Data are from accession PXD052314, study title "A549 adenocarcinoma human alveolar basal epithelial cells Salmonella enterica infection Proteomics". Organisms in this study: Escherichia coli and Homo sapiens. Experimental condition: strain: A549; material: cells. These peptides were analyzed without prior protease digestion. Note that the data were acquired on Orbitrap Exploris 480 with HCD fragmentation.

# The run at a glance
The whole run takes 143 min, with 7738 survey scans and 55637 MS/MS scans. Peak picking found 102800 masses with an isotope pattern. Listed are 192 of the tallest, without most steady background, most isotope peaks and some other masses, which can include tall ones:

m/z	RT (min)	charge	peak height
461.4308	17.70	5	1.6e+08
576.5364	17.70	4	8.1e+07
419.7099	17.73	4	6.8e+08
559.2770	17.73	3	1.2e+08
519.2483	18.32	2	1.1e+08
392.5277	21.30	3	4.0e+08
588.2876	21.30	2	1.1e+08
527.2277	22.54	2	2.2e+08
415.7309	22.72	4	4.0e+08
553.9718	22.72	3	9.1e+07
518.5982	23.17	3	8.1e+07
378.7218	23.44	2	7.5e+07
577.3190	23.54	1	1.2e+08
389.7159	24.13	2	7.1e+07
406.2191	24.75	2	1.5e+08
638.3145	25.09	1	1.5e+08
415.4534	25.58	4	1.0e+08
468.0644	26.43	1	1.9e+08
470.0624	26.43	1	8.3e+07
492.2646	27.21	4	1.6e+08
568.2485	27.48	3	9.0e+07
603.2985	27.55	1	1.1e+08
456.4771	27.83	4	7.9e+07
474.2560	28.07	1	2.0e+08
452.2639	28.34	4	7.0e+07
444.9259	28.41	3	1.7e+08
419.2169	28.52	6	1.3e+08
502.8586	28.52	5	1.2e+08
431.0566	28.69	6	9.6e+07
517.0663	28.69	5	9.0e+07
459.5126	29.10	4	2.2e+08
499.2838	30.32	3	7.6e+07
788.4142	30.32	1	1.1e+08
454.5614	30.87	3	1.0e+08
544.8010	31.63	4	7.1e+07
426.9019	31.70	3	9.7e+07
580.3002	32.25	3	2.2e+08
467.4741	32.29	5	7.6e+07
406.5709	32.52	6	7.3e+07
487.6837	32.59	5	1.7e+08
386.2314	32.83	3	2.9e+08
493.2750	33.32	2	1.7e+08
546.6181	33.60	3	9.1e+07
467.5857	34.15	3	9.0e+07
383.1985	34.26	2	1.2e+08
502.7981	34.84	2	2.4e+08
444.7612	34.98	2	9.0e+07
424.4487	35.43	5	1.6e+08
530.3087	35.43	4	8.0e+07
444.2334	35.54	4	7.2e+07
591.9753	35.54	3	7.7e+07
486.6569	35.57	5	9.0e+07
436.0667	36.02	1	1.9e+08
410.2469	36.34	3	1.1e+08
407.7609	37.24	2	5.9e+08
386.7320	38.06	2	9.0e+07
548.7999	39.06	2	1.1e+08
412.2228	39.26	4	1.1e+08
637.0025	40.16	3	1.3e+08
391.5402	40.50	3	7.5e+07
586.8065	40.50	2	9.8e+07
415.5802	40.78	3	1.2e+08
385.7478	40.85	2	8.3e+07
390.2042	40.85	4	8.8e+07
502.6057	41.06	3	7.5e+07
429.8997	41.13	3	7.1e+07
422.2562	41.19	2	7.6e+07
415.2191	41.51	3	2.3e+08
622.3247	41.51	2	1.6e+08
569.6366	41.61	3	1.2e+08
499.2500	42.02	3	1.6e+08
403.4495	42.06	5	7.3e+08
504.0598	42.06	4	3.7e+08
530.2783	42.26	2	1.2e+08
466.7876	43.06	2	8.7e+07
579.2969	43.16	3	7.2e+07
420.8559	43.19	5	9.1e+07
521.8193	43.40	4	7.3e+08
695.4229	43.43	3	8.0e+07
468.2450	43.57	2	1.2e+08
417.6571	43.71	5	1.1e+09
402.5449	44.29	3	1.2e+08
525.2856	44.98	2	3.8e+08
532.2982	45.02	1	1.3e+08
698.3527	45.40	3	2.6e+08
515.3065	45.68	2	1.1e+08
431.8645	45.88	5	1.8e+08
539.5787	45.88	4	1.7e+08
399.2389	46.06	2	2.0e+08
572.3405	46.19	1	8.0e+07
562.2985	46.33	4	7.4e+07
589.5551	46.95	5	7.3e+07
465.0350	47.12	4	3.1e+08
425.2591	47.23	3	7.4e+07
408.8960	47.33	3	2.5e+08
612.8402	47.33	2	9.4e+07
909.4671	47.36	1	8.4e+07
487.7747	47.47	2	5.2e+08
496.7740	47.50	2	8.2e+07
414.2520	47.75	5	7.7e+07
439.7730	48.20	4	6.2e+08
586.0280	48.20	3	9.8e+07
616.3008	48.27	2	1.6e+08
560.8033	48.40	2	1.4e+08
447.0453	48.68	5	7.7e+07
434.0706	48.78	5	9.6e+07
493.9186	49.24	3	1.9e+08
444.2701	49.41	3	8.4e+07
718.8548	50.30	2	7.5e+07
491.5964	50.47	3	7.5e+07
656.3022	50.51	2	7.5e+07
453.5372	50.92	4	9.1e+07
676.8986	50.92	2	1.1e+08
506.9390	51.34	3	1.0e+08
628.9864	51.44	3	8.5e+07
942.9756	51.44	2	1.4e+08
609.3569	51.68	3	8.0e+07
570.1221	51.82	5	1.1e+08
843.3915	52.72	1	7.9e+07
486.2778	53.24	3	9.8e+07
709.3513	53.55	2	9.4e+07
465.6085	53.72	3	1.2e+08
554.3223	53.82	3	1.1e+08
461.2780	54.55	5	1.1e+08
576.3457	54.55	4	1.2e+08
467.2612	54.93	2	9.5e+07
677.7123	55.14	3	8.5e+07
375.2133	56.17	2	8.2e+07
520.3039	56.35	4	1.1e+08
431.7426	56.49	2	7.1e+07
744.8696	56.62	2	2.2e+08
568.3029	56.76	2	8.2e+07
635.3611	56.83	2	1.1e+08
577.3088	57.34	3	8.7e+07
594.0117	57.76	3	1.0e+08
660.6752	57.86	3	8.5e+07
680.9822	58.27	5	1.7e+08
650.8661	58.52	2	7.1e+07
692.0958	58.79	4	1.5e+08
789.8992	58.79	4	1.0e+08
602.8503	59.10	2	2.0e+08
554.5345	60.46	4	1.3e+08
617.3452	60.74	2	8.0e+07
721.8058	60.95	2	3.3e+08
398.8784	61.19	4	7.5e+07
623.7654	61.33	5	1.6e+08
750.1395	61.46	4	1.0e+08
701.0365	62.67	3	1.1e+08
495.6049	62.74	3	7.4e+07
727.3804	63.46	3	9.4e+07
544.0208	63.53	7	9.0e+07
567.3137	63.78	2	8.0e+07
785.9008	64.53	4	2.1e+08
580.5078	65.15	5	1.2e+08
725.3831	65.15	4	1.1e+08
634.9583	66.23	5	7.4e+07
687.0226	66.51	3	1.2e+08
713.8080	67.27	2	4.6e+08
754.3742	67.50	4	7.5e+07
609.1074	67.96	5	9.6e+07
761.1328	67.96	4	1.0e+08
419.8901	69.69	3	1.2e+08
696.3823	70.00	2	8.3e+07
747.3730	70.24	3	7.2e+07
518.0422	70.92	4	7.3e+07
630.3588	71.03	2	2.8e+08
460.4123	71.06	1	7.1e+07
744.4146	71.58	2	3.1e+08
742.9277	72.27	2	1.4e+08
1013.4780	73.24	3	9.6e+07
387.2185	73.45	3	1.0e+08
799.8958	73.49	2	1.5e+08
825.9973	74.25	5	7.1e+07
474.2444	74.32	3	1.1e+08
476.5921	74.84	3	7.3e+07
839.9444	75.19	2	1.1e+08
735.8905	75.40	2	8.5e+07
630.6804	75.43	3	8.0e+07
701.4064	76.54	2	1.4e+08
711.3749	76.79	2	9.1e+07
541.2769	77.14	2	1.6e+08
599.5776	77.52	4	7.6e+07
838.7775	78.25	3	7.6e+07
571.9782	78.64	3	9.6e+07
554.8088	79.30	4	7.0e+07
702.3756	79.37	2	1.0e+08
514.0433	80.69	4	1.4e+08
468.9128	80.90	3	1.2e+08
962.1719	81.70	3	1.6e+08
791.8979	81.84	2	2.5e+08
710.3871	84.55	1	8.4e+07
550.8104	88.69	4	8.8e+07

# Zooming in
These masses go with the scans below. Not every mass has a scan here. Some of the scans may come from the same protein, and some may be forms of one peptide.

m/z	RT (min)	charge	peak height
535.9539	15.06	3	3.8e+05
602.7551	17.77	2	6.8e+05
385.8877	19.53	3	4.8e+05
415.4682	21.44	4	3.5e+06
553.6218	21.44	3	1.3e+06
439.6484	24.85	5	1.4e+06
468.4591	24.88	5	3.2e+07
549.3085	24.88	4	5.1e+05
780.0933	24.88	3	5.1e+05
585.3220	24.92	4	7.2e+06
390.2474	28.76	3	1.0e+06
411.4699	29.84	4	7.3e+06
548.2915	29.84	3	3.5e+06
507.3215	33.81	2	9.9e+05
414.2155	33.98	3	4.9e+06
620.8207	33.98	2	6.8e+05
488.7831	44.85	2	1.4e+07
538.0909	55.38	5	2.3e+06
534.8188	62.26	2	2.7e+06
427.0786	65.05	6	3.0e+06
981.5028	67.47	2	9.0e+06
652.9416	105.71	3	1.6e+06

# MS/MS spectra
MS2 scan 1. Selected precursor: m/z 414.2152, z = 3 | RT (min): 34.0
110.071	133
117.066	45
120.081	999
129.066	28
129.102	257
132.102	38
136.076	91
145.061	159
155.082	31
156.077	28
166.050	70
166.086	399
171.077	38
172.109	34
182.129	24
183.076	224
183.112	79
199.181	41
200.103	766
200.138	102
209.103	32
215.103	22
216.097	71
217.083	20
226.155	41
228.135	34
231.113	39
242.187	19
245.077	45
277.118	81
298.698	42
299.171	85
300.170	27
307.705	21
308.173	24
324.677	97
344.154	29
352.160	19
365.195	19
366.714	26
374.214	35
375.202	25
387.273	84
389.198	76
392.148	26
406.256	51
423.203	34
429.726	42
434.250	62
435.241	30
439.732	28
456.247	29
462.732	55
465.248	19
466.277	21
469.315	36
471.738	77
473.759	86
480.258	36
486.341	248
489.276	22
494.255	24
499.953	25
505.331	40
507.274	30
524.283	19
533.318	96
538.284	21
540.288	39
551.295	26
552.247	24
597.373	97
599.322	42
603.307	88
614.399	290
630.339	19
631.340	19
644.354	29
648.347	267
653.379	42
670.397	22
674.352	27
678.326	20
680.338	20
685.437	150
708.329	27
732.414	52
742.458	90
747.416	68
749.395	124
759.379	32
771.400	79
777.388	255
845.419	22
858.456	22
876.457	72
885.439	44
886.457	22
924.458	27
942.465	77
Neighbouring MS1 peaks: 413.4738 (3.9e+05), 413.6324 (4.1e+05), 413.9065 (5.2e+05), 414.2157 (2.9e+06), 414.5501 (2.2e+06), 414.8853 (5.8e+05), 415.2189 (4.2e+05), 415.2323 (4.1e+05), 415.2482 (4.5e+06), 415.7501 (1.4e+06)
Peak identities:
ion	m/z
y1 +F	166.086
y7	845.419
y8 +P	942.465
y8++	471.738
b2 +AQ	200.103
b3 +V	299.171
b7	732.414
b7++	366.714
b9++ +VD	473.759
b10++ +E	538.284
y2-H2O	277.118
y3-H2O	392.148
y8-H2O	924.458
y8-H2O++	462.732
b2-NH3	183.076
b9-NH3++	465.248
a2	172.109
int. KA	200.138
int. AH	209.103
int. VD	215.103
int. DE-CO	217.083
int. PK	226.155
int. QV	228.135
int. DE	245.077
int. AHV	308.173
int. HVD	352.160
int. PKAH	434.250
int. PKAHV	533.318
int. PKAHVD	648.347
H immonium	110.071
F immonium	120.081
Candidate peptides: {"AQVPKAHVDEF": "near certain, 99%"}
From: UTP--glucose-1-phosphate uridylyltransferase (UGP2, Q16851)

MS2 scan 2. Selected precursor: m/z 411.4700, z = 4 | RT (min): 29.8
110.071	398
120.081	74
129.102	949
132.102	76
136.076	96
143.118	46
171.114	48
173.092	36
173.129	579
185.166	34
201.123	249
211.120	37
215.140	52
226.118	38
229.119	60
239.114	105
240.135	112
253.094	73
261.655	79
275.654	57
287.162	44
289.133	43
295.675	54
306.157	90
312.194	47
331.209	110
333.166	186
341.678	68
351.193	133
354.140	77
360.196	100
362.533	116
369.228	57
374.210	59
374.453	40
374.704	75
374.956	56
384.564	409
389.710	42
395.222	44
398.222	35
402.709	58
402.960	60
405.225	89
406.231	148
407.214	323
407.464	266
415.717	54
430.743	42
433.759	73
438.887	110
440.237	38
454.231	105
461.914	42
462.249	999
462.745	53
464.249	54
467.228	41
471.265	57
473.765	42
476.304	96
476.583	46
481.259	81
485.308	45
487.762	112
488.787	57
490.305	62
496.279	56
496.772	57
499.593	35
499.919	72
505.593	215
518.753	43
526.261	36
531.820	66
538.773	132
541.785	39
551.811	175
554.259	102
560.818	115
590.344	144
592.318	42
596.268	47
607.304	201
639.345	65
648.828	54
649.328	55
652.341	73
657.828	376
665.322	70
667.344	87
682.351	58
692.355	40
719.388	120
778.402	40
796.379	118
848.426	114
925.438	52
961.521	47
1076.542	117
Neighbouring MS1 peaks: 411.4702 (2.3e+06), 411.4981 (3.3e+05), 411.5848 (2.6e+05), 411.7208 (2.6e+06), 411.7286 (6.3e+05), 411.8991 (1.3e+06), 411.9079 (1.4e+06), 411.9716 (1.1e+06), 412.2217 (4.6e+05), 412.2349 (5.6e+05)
Peak identities:
ion	m/z
y2 +RM	306.157
y3 +V	405.225
y4 +G	462.249
y5 +K	590.344
y5++	295.675
y6 +E	719.388
y6++	360.196
y7 +E	848.426
y8 +I	961.521
y8++	481.259
y9 +D	1076.542
y9++	538.773
y10++ +H	607.304
y11++ +T	657.828
y11+++	438.887
y12+++ +I	476.583
y13+++ +S	505.593
b6	682.351
b6++	341.678
b7++ +I	398.222
b8++ +E	462.745
y2-NH3	289.133
y5-NH3++	287.162
y6-H2O++	351.193
y7-H2O++	415.717
y11-H2O++	648.828
b3-NH3	312.194
b5-NH3++	275.654
b6-NH3	665.322
b6-NH3++	333.166
b7-NH3	778.402
b7-NH3++	389.710
b8-NH3++	454.231
b9-NH3++	518.753
precursor-NH3++++	407.214
int. SI-CO	173.129
int. SI	201.123
int. TH-CO	211.120
int. IT	215.140
int. DI	229.119
int. TH	239.114
int. HD	253.094
int. THD	354.140
int. ITHD	467.228
H immonium	110.071
precursor-NH3++++ 13C	407.464
y11-H2O++ 13C	649.328
Candidate peptides: {"KSITHDIEEKGVRM": "near certain, 99%"}
From: Septin-9 (SEPTIN9, Q9UHD8)

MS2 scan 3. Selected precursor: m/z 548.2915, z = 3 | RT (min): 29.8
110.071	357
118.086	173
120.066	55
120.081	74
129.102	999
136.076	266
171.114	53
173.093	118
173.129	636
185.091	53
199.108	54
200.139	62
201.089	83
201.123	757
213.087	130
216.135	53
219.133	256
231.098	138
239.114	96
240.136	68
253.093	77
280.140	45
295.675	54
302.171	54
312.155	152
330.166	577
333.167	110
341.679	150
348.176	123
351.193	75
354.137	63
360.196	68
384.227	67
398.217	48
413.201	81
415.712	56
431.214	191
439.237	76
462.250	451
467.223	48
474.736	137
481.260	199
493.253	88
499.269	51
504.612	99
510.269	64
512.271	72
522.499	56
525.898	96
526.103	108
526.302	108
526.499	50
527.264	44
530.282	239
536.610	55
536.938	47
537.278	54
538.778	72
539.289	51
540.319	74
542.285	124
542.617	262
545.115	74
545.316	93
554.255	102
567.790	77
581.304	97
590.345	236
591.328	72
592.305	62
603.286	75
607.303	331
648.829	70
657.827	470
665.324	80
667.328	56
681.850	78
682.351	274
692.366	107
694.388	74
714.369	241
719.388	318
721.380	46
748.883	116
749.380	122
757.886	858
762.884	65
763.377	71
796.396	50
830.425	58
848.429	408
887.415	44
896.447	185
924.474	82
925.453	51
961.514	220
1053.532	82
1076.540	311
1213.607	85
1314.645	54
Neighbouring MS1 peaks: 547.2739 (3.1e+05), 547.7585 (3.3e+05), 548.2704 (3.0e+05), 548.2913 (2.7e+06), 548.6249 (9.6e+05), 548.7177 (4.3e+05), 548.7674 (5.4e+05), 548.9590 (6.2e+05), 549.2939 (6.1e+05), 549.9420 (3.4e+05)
Same neutral mass as scan 2, in a different charge state and at about the same time. Shared peaks include scan 2's y6++, y7, y8, y8++, y9, y9++, y10++ and y11++.
Peak identities:
ion	m/z
y4	462.250
y5 +K	590.345
y5++	295.675
y6 +E	719.388
y6++	360.196
y7 +E	848.429
y8 +I	961.514
y8++	481.260
y9 +D	1076.540
y9++	538.778
y10 +H	1213.607
y10++	607.303
y11 +T	1314.645
y11++	657.827
y12++ +I	714.369
y13++ +S	757.886
b2 +KS	216.135
b6	682.351
b6++	341.679
b7++ +I	398.217
b8 +E	924.474
b9++ +E	527.264
y6-H2O++	351.193
y7-H2O	830.425
y7-H2O++	415.712
y13-H2O++	748.883
b2-NH3	199.108
b6-NH3	665.324
b6-NH3++	333.167
precursor-H2O+++	542.285
precursor-NH3+++	542.617
int. SI-CO	173.129
int. SI	201.123
int. TH	239.114
int. HD	253.093
int. SIT	302.171
int. ITHD	467.223
H immonium	110.071
y13-H2O++ 13C	749.380
Candidate peptides: {"KSITHDIEEKGVRM": "near certain, 99%"}
From: Septin-9 (SEPTIN9, Q9UHD8)

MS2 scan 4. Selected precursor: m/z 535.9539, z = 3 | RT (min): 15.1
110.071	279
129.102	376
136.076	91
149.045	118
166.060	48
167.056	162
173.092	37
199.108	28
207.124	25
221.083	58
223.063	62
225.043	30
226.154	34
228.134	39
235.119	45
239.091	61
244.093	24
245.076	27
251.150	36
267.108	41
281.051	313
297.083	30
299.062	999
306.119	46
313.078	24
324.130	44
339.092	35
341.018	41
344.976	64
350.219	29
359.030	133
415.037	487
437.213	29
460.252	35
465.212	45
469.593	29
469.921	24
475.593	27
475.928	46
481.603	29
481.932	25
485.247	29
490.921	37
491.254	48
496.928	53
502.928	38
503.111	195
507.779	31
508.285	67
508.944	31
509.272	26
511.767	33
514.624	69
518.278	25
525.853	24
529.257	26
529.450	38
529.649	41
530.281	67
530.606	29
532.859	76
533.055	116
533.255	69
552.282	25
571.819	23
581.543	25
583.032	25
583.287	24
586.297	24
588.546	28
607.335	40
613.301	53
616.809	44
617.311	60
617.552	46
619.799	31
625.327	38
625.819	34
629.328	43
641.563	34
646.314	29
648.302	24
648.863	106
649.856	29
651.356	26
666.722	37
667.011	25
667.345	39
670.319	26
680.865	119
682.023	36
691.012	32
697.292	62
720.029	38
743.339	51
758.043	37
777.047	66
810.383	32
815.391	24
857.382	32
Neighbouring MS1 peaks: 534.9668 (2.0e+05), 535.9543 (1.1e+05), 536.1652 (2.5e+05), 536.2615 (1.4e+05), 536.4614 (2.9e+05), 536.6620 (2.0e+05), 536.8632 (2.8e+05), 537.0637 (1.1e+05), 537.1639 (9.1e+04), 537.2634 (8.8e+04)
Peak identities: no assignments
Candidate peptides: unidentified

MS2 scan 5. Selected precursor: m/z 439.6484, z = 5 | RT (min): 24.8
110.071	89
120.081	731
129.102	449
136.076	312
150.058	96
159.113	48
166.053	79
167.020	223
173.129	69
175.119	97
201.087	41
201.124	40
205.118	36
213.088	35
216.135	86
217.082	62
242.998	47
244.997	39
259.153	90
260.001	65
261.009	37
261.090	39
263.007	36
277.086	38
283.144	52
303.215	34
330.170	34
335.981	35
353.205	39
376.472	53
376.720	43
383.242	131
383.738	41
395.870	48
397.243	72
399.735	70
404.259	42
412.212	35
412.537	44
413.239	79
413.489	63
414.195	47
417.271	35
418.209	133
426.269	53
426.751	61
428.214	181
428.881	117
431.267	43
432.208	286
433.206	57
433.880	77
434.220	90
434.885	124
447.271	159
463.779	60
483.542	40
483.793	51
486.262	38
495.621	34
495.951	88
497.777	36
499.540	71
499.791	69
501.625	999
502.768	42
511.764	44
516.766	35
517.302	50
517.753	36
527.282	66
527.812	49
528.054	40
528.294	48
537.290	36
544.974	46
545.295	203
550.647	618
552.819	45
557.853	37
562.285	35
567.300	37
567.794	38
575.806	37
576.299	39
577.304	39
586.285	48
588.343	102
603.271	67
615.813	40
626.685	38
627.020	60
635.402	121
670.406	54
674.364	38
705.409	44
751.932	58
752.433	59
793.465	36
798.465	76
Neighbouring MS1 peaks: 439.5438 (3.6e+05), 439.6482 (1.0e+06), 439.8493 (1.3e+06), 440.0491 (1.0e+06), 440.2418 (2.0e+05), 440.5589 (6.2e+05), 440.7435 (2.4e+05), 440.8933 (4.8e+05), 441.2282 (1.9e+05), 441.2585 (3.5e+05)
Peak identities:
ion	m/z
y1 +R	175.119
y2 +K	303.215
y5 +GFK	635.402
y6 +Y	798.465
y6++	399.735
y7++ +K	463.779
y9+++ +RK	404.259
y10++ +E	670.406
y10+++	447.271
y11++ +Y	751.932
y11+++	501.625
y12+++ +F	550.647
y13+++ +L	588.343
y14+++ +D	626.685
b2 +SK	216.135
b4 +TD	432.208
b5 +L	545.295
b7++ +FY	428.214
b4-H2O	414.195
b5-H2O	527.282
a5	517.302
int. TD	217.082
F immonium	120.081
Y immonium	136.076
y14+++ 13C	627.020
y11++ 13C	752.433
Candidate peptides: {"SKTDLFYERKKYGFKKR": "near certain, 99%"}
From: PHD finger-like domain-containing protein 5A (PHF5A, Q7RTV0)

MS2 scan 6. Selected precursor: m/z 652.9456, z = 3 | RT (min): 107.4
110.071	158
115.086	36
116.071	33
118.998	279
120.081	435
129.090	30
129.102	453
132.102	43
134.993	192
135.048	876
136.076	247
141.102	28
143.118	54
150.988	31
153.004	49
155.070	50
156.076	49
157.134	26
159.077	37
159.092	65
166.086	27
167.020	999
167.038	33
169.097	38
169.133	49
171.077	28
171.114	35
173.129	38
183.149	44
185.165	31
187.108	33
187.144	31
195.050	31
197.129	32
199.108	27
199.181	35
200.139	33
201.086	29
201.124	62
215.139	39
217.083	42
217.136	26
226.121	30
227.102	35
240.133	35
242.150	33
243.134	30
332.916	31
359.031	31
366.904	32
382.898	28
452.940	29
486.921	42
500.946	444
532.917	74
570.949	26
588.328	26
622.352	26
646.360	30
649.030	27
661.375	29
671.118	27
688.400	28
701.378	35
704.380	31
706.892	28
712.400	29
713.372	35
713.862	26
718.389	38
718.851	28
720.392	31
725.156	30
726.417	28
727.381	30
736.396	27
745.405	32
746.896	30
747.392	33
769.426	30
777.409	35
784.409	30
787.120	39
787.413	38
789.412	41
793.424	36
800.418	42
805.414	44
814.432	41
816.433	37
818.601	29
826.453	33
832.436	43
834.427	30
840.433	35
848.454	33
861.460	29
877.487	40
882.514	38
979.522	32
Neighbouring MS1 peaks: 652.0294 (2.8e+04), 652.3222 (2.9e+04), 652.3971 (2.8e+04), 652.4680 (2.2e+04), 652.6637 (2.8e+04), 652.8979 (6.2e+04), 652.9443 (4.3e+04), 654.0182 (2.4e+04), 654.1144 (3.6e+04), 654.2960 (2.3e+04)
Peak identities: no assignments
Candidate peptides: no reliable match

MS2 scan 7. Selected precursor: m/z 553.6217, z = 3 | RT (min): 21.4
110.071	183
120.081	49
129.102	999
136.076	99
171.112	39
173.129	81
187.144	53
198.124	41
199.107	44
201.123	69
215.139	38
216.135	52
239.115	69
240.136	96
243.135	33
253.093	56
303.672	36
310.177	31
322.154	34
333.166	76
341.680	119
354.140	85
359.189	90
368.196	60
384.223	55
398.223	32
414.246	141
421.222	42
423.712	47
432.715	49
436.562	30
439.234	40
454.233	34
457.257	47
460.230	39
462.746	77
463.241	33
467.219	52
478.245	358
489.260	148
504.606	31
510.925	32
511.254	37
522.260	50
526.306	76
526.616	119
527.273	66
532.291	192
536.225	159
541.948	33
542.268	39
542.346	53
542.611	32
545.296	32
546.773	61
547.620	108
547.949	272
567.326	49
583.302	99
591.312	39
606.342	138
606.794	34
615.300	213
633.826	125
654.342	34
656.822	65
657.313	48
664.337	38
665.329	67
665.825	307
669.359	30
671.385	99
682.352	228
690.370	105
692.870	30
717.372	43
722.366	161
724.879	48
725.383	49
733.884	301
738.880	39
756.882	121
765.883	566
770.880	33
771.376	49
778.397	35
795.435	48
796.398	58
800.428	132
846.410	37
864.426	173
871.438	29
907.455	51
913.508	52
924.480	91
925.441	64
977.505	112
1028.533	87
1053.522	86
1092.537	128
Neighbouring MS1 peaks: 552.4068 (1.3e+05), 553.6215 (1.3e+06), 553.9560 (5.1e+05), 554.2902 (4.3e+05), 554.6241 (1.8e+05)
Relative to scan 3, the neutral mass is about 15.99 Da heavier. Recurring here: scan 3's b2, b6, b6++, b7++, b8 and b9++. Shifted by that mass, divided by the ion's charge: that scan's y4 to 478.245, y5 to 606.342, y5++ to 303.672, y6++ to 368.196, y7 to 864.426.
Peak identities:
ion	m/z
y2 +RM(+15.99)	322.154
y3 +V	421.222
y4 +G	478.245
y5 +K	606.342
y5++	303.672
y6++ +E	368.196
y7 +E	864.426
y7++	432.715
y8 +I	977.505
y8++	489.260
y9 +D	1092.537
y9++	546.773
y10++ +H	615.300
y11++ +T	665.825
y12++ +I	722.366
y13++ +S	765.883
y13+++	510.925
b2 +KS	216.135
b5 +ITH	567.326
b6 +D	682.352
b6++	341.680
b7 +I	795.435
b7++	398.223
b8 +E	924.480
b8++	462.746
b9 +E	1053.522
b9++	527.273
b10++ +K	591.312
b12++ +GV	669.359
y4-CH4SO	414.246
y5-CH4SO	542.346
y6-CH4SO	671.385
y6-H2O	717.372
y6-H2O++	359.189
y7-CH4SO	800.428
y7-H2O	846.410
y7-H2O++	423.712
y8-CH4SO	913.508
y8-CH4SO++	457.257
y9-CH4SO	1028.533
y10-CH4SO++	583.302
y10-NH3++	606.794
y11-CH4SO++	633.826
y11-H2O++	656.822
y11-NH3++	657.313
y12-CH4SO++	690.370
y13-CH4SO++	733.884
y13-H2O++	756.882
b2-H2O	198.124
b2-NH3	199.107
b6-H2O	664.337
b6-NH3	665.329
b6-NH3++	333.166
b8-NH3	907.455
b8-NH3++	454.233
precursor-CH4SO+++	532.291
precursor-H2O+++	547.620
precursor-NH3+++	547.949
int. SI-CO	173.129
int. IT-CO	187.144
int. SI	201.123
int. IT	215.139
int. TH	239.115
int. IE	243.135
int. HD	253.093
int. THD	354.140
H immonium	110.071
Candidate peptides: {"KSITHDIEEKGVRM(+15.99)": "near certain, 99%"}
From: Septin-9 (SEPTIN9, Q9UHD8)

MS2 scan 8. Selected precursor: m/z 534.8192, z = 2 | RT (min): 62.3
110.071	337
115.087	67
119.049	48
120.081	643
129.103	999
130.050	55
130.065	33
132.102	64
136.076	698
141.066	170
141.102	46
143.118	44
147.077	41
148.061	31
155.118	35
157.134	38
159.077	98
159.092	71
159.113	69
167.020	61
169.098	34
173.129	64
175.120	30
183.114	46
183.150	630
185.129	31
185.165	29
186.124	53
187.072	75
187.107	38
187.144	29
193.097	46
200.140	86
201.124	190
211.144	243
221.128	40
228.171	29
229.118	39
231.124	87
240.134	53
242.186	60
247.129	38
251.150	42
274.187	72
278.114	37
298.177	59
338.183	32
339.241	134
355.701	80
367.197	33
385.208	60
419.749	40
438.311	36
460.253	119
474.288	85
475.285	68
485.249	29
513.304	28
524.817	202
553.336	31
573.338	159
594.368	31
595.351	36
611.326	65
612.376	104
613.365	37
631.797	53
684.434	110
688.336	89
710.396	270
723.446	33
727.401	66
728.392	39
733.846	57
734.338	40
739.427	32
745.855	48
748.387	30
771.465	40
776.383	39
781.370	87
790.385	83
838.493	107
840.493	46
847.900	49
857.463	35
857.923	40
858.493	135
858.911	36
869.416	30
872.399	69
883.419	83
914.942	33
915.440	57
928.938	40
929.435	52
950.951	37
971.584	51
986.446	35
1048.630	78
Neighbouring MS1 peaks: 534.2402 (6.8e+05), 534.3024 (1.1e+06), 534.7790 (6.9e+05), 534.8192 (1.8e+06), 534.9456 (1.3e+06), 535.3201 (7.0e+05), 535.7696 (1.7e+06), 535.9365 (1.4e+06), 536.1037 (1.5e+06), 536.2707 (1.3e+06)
Peak identities:
ion	m/z
y1 +L	132.102
y2 +D	247.129
y4 +KV	474.288
y6 +PL	684.434
y7 +S	771.465
y8 +S	858.493
y9 +L	971.584
b2 +PL	211.144
b3 +S	298.177
b4 +S	385.208
b6 +PL	595.351
b7 +K	723.446
y2-H2O	229.118
y8-H2O	840.493
b4-H2O	367.197
a2	183.150
Candidate peptides: {"PLSSPLKVDL": "near certain, 99%"}
From: Ganglioside GM2 activator (GM2A, P17900)

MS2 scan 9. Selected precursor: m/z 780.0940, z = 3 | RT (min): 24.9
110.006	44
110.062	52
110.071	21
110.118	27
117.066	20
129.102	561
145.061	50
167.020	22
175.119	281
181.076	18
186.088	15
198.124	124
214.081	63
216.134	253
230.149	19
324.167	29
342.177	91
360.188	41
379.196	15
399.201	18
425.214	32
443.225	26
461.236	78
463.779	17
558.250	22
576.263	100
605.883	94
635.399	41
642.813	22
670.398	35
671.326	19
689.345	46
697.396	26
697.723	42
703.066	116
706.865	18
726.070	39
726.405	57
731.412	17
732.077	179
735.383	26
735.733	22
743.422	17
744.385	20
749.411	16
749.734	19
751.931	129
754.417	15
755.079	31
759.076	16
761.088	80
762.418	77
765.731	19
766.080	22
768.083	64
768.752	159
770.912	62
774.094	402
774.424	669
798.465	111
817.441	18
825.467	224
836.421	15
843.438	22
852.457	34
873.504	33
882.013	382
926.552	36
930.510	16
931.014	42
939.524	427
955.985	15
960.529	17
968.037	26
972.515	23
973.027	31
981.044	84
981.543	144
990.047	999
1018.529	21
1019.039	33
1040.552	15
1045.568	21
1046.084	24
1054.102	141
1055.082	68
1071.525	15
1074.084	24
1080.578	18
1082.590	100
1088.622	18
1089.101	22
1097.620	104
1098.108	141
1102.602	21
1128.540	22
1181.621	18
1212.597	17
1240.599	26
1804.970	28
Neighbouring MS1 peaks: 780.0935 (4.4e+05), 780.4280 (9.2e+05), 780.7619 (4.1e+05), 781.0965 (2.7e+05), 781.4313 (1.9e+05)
Compared with scan 5, this peptide measures about 144.05 Da heavier. Shared peaks include scan 5's y1, y5, y6, y7++, y10++ and y11++. Moved by the same mass: that scan's b2 to 360.188 (b4 here), b4 to 576.263 (b6 here), b5 to 689.345 (b7 here).
Peak identities:
ion	m/z
y1 +R	175.119
y5	635.399
y6 +Y	798.465
y7 +K	926.552
y7++	463.779
y9++ +RK	605.883
y10++ +E	670.398
y11++ +Y	751.931
y12++ +F	825.467
y13++ +L	882.013
y14++ +D	939.524
y15++ +T	990.047
y16++ +K	1054.102
y16+++	703.066
y17++ +S	1097.620
y17+++	732.077
y18+++ +S	761.088
b2 +GS	145.061
b4 +SK	360.188
b5 +T	461.236
b6 +D	576.263
b7 +L	689.345
b8 +F	836.421
b10 +YE	1128.540
b11++ +R	642.813
b12++ +K	706.865
b13++ +K	770.912
b14++ +Y	852.457
b17++ +GFK	1018.529
b18++ +K	1082.590
y11-NH3++	743.422
y13-NH3++	873.504
y14-H2O++	930.510
y14-NH3++	931.014
y15-H2O++	981.044
y15-NH3++	981.543
y16-NH3++	1045.568
y17-H2O++	1088.622
y17-NH3++	1089.101
b3-H2O	214.081
b4-H2O	342.177
b5-H2O	443.225
b6-H2O	558.250
b7-H2O	671.326
b14-H2O++	843.438
b18-NH3++	1074.084
a2	117.066
precursor-H2O+++	774.094
precursor-NH3+++	774.424
int. SK-H2O	198.124
int. SK	216.134
int. KT	230.149
b17++ 13C	1019.039
Candidate peptides: {"GSSKTDLFYERKKYGFKKR": "near certain, 99%"}
From: PHD finger-like domain-containing protein 5A (PHF5A, Q7RTV0)

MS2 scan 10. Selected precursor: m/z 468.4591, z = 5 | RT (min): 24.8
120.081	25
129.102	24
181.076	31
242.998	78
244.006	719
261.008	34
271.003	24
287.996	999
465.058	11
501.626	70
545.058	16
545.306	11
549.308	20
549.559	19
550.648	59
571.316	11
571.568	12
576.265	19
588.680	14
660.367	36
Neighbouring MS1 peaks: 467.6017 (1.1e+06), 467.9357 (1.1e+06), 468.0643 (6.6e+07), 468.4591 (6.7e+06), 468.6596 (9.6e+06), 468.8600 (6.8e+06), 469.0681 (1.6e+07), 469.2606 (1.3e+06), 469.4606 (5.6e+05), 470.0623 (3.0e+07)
Relative to scan 5, the neutral mass is about 144.05 Da heavier. Shared peaks include that scan's y11+++ and y12+++. Shifted by that mass: scan 5's b4 to 576.265 (b6 here).
Peak identities:
ion	m/z
y11+++	501.626
y12+++ +F	550.648
y15+++ +TDL	660.367
b6	576.265
precursor-NH3^5	465.058
F immonium	120.081
Candidate peptides: {"GSSKTDLFYERKKYGFKKR": "toss-up, 60%"}
From: PHD finger-like domain-containing protein 5A (PHF5A, Q7RTV0), if the peptide is right

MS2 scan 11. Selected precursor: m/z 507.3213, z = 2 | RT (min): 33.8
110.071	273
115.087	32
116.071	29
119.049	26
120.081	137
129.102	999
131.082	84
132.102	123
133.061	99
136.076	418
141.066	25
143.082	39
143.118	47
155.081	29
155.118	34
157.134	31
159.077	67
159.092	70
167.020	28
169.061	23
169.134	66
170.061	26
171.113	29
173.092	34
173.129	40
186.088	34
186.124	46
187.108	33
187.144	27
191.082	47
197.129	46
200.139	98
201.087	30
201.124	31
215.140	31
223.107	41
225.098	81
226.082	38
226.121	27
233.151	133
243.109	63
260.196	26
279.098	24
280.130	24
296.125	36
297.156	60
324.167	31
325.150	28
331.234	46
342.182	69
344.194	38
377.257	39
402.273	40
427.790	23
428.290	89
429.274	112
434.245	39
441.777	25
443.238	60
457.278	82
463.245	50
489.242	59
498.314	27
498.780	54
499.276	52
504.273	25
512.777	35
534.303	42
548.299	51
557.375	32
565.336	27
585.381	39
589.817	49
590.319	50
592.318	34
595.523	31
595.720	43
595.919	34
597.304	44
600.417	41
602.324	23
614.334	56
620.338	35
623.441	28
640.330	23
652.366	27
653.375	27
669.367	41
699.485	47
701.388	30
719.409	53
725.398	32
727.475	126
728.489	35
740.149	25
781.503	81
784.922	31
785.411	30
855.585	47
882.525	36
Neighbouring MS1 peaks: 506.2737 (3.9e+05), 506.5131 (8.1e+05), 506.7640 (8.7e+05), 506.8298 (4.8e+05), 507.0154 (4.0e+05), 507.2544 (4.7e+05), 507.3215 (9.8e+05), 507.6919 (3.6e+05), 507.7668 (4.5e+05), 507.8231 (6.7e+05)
Peak identities:
ion	m/z
y1 +L	132.102
y2 +T	233.151
y4 +PV	429.274
y5 +K	557.375
y7 +GI	727.475
y8 +K	855.585
y8++	428.290
b2 +SA	159.077
b4 +KG	344.194
b5 +I	457.278
b6 +K	585.381
b8 +PV	781.503
b9++ +T	441.777
y2-H2O	215.140
b2-H2O	141.066
a2	131.082
precursor-H2O++	498.314
Candidate peptides: {"SAKGIKPVTL": "near certain, 99%"}
From: 4-trimethylaminobutyraldehyde dehydrogenase (ALDH9A1, P49189)
Further peaks fit a co-eluting peptide: ANRTPGKEAVAM(+15.99)ESYAKAL (4+), giving b2 186.088, y3 331.234, y4 402.273, b4 443.238, y5 565.336, y6 652.366

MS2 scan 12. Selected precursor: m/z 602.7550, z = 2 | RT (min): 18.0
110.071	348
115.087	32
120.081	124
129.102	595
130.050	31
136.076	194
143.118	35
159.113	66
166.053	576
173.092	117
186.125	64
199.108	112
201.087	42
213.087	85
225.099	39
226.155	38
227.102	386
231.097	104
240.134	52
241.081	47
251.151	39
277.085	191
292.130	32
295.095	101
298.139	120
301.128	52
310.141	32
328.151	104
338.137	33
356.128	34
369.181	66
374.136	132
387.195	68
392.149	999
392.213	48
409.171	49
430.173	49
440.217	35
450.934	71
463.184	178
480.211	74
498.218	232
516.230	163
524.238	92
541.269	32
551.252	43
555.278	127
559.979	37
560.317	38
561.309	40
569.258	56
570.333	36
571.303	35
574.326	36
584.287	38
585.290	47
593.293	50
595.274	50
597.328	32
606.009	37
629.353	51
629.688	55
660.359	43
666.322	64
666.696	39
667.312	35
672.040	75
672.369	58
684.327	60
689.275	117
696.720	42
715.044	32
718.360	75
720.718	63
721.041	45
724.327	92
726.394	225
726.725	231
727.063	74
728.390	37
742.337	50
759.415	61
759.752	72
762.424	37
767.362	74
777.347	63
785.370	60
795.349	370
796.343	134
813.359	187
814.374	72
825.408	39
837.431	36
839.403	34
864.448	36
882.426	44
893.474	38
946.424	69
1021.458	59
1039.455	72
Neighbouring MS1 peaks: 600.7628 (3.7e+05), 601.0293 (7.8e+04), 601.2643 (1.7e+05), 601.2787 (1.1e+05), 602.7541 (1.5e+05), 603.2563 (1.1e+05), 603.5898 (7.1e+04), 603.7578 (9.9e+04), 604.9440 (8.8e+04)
Peak identities:
ion	m/z
y1 +M(+15.99)	166.053
y2 +E	295.095
y3 +P	392.149
y4 +A	463.184
y6 +PE	689.275
y8 +KE	946.424
b4	516.230
b6 +PE	742.337
b7 +A	813.359
b9 +PE	1039.455
y2-H2O	277.085
y3-CH4SO	328.151
y3-H2O	374.136
b2-H2O	241.081
b3-H2O	369.181
b4-H2O	498.218
b5-H2O	595.274
b5-H2O++	298.139
b6-H2O	724.327
b7-H2O	795.349
b7-NH3	796.343
b9-H2O	1021.458
a2	231.097
a7	785.370
int. EA-CO	173.092
int. EP-CO	199.108
int. EA	201.087
int. EP	227.102
int. PEAPE	524.238
Candidate peptides: {"EEKEPEAPEM(+15.99)": "near certain, 99%"}
From: Septin-9 (SEPTIN9, Q9UHD8)

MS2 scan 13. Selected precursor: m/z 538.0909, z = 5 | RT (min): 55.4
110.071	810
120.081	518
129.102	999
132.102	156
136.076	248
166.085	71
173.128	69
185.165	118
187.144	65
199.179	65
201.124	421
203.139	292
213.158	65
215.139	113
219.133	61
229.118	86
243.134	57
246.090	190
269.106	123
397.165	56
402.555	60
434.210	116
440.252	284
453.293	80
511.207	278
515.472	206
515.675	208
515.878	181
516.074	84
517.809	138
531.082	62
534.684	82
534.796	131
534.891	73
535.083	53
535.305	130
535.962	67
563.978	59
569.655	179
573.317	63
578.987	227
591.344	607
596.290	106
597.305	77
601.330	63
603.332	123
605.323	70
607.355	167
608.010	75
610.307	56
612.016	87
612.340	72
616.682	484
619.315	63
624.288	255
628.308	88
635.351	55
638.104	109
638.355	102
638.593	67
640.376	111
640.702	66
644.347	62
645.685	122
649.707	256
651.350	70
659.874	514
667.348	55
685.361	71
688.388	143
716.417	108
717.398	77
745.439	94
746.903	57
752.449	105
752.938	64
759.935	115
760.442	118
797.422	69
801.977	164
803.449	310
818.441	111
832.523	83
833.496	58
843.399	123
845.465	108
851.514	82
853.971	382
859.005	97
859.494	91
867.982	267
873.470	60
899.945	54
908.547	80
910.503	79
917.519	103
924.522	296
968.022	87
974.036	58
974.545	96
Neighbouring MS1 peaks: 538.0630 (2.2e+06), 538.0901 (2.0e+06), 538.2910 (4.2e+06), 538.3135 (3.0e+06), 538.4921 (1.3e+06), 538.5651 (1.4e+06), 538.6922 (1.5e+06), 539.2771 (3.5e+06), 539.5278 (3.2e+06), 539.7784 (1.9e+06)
Peak identities:
ion	m/z
y1 +L	132.102
y7++	453.293
y8++ +E	517.809
y9++ +F	591.344
y10++ +H	659.874
y10+++	440.252
y11++ +I	716.417
y12++ +S	759.935
y13++ +S	803.449
y13+++	535.962
y14++ +T	853.971
y14+++	569.655
y15++ +I	910.503
y15+++	607.355
y16++ +D	968.022
y16+++	645.685
y17+++ +K	688.388
b2 +HM	269.106
b3 +Q	397.165
b4 +N	511.207
b5 +I	624.288
b7++ +KD	434.210
b11++	628.308
y10-NH3++	651.350
y14-NH3++	845.465
b11-H2O++	619.315
precursor-NH3^5	534.684
int. SI-CO	173.128
int. IT-CO	187.144
int. SI	201.124
int. IT	215.139
int. DI	229.118
H immonium	110.071
F immonium	120.081
Y immonium	136.076
y12++ 13C	760.442
Candidate peptides: {"HMQNIKDITSSIHFEAYRVKRL": "near certain, 99%"}
From: Septin-9 (SEPTIN9, Q9UHD8)

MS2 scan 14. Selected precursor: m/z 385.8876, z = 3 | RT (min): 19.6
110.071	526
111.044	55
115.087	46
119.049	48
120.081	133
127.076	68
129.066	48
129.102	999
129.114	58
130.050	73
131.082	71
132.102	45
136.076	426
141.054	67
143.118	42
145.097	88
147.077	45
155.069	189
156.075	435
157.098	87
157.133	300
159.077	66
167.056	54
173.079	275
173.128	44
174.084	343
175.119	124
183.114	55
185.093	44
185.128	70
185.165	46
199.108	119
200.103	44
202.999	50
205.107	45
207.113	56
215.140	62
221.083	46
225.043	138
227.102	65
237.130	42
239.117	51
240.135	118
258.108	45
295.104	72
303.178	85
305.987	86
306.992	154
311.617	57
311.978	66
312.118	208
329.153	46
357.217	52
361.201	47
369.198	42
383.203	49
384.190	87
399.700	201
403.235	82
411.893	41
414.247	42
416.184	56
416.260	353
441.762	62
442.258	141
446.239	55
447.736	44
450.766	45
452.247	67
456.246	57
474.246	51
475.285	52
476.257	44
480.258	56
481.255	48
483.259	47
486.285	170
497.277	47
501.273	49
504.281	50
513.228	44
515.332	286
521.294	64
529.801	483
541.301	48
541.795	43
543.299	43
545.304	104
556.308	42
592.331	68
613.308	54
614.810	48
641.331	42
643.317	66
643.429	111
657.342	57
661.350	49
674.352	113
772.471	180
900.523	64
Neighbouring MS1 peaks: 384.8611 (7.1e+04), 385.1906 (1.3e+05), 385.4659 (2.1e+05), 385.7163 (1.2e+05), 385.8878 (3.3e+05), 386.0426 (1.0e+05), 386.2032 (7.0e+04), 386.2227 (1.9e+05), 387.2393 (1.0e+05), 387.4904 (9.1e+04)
Peak identities:
ion	m/z
y1 +R	175.119
y2 +Q	303.178
y3 +L	416.260
y4 +V	515.332
y5 +K	643.429
y6 +E	772.471
y7 +Q	900.523
y7++	450.766
y8++ +A	486.285
y9++ +S	529.801
b2 +PS	185.093
b4 +AQ	384.190
b5 +E	513.228
b6 +K	641.331
y7-H2O++	441.762
y7-NH3++	442.258
y9-NH3++	521.294
a2	157.098
int. EKV	357.217
R immonium	129.114
Candidate peptides: {"PSAQEKVLQR": "near certain, 99%"}
From: 2',5'-phosphodiesterase 12 (PDE12, Q6L8Q7)

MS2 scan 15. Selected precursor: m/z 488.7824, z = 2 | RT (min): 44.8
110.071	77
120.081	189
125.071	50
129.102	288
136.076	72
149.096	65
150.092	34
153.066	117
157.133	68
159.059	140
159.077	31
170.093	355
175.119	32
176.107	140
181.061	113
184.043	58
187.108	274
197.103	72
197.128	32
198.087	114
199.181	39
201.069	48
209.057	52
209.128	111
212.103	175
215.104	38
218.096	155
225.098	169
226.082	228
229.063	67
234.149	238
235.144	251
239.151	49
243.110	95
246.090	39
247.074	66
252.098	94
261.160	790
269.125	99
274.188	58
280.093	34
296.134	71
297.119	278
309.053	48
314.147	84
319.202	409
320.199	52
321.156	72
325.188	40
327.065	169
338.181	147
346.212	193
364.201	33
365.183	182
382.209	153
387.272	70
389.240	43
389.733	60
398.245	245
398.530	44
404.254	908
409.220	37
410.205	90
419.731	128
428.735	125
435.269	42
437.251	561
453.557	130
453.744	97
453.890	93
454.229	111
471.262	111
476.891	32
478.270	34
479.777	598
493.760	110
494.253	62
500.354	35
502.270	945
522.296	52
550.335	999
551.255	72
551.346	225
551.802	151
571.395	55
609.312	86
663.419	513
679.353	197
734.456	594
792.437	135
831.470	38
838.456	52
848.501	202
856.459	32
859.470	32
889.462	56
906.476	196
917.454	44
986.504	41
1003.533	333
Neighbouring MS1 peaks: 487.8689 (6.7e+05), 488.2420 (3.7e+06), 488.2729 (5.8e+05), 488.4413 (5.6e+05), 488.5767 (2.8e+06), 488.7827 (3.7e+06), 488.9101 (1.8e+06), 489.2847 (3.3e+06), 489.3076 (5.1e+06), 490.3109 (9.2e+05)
Peak identities: no assignments
Candidate peptides: none found

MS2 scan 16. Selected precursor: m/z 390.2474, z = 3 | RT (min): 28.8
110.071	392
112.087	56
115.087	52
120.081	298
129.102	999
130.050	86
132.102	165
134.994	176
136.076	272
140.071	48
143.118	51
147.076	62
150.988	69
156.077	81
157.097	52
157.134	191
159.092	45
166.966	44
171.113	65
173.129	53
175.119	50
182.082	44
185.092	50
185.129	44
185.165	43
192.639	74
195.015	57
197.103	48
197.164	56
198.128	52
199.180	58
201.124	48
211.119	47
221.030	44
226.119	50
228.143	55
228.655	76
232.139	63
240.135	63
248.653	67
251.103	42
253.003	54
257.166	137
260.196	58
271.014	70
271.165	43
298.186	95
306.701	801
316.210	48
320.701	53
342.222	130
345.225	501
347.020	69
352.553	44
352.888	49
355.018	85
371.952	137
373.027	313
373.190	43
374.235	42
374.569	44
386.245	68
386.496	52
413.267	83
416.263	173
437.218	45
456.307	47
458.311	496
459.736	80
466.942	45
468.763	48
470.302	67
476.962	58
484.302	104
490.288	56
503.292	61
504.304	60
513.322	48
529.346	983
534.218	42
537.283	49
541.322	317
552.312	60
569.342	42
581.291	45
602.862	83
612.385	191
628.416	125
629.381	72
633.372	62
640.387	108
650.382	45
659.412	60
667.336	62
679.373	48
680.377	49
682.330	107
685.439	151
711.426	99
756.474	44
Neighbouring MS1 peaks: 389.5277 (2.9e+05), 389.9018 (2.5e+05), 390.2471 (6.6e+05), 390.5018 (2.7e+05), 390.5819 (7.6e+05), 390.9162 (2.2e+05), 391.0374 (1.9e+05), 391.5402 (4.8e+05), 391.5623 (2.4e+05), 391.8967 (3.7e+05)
Peak identities:
ion	m/z
y1 +L	132.102
y3 +GR	345.225
y4 +I	458.311
y5 +A	529.346
y6 +V	628.416
y7 +G	685.439
y8 +A	756.474
b3 +RKQ	413.267
b4 +A	484.302
b5 +G	541.322
b5++	271.165
b6 +V	640.387
b6++	320.701
b7 +A	711.426
b3-H2O++	198.128
a4	456.307
R-NH3 immonium	112.087
Candidate peptides: {"RKQAGVAIGRL": "near certain, 99%"}
From: PHD finger-like domain-containing protein 5A (PHF5A, Q7RTV0)

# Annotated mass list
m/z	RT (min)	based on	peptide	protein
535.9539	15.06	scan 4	unassigned	-
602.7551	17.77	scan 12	EEKEPEAPEM(+15.99)	SEPTIN9
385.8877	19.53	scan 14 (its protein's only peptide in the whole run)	PSAQEKVLQR	PDE12 (rests on one peptide)
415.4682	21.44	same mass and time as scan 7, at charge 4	KSITHDIEEKGVRM(+15.99)	SEPTIN9
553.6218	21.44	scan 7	KSITHDIEEKGVRM(+15.99)	SEPTIN9
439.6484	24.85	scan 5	SKTDLFYERKKYGFKKR	PHF5A
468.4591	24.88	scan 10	GSSKTDLFYERKKYGFKKR (uncertain)	PHF5A, if the peptide is right
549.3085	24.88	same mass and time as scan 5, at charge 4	SKTDLFYERKKYGFKKR	PHF5A
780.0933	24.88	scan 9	GSSKTDLFYERKKYGFKKR	PHF5A
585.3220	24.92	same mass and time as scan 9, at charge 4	GSSKTDLFYERKKYGFKKR	PHF5A
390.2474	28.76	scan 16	RKQAGVAIGRL	PHF5A
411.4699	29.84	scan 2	KSITHDIEEKGVRM	SEPTIN9
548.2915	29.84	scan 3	KSITHDIEEKGVRM	SEPTIN9
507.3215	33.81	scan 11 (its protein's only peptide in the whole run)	SAKGIKPVTL	ALDH9A1 (rests on one peptide)
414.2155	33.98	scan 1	AQVPKAHVDEF	UGP2
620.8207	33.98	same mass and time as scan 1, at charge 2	AQVPKAHVDEF	UGP2
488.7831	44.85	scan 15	unassigned	-
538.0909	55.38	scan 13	HMQNIKDITSSIHFEAYRVKRL	SEPTIN9
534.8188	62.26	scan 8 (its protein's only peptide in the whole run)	PLSSPLKVDL	GM2A (rests on one peptide)
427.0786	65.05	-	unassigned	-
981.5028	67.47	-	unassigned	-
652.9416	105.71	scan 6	unassigned	-

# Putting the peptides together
- Scans 2, 3, 7, 12 and 13: 3 peptides of Septin-9 (SEPTIN9, Q9UHD8). These scans cover residues 343-356, 544-565 and 577-586 of its 586 residues.
- Scans 5, 9 and 16: 3 peptides of PHD finger-like domain-containing protein 5A (PHF5A, Q7RTV0). These scans cover residues 12-22 and 92-110 of its 110 residues. Scan 10 may belong here too.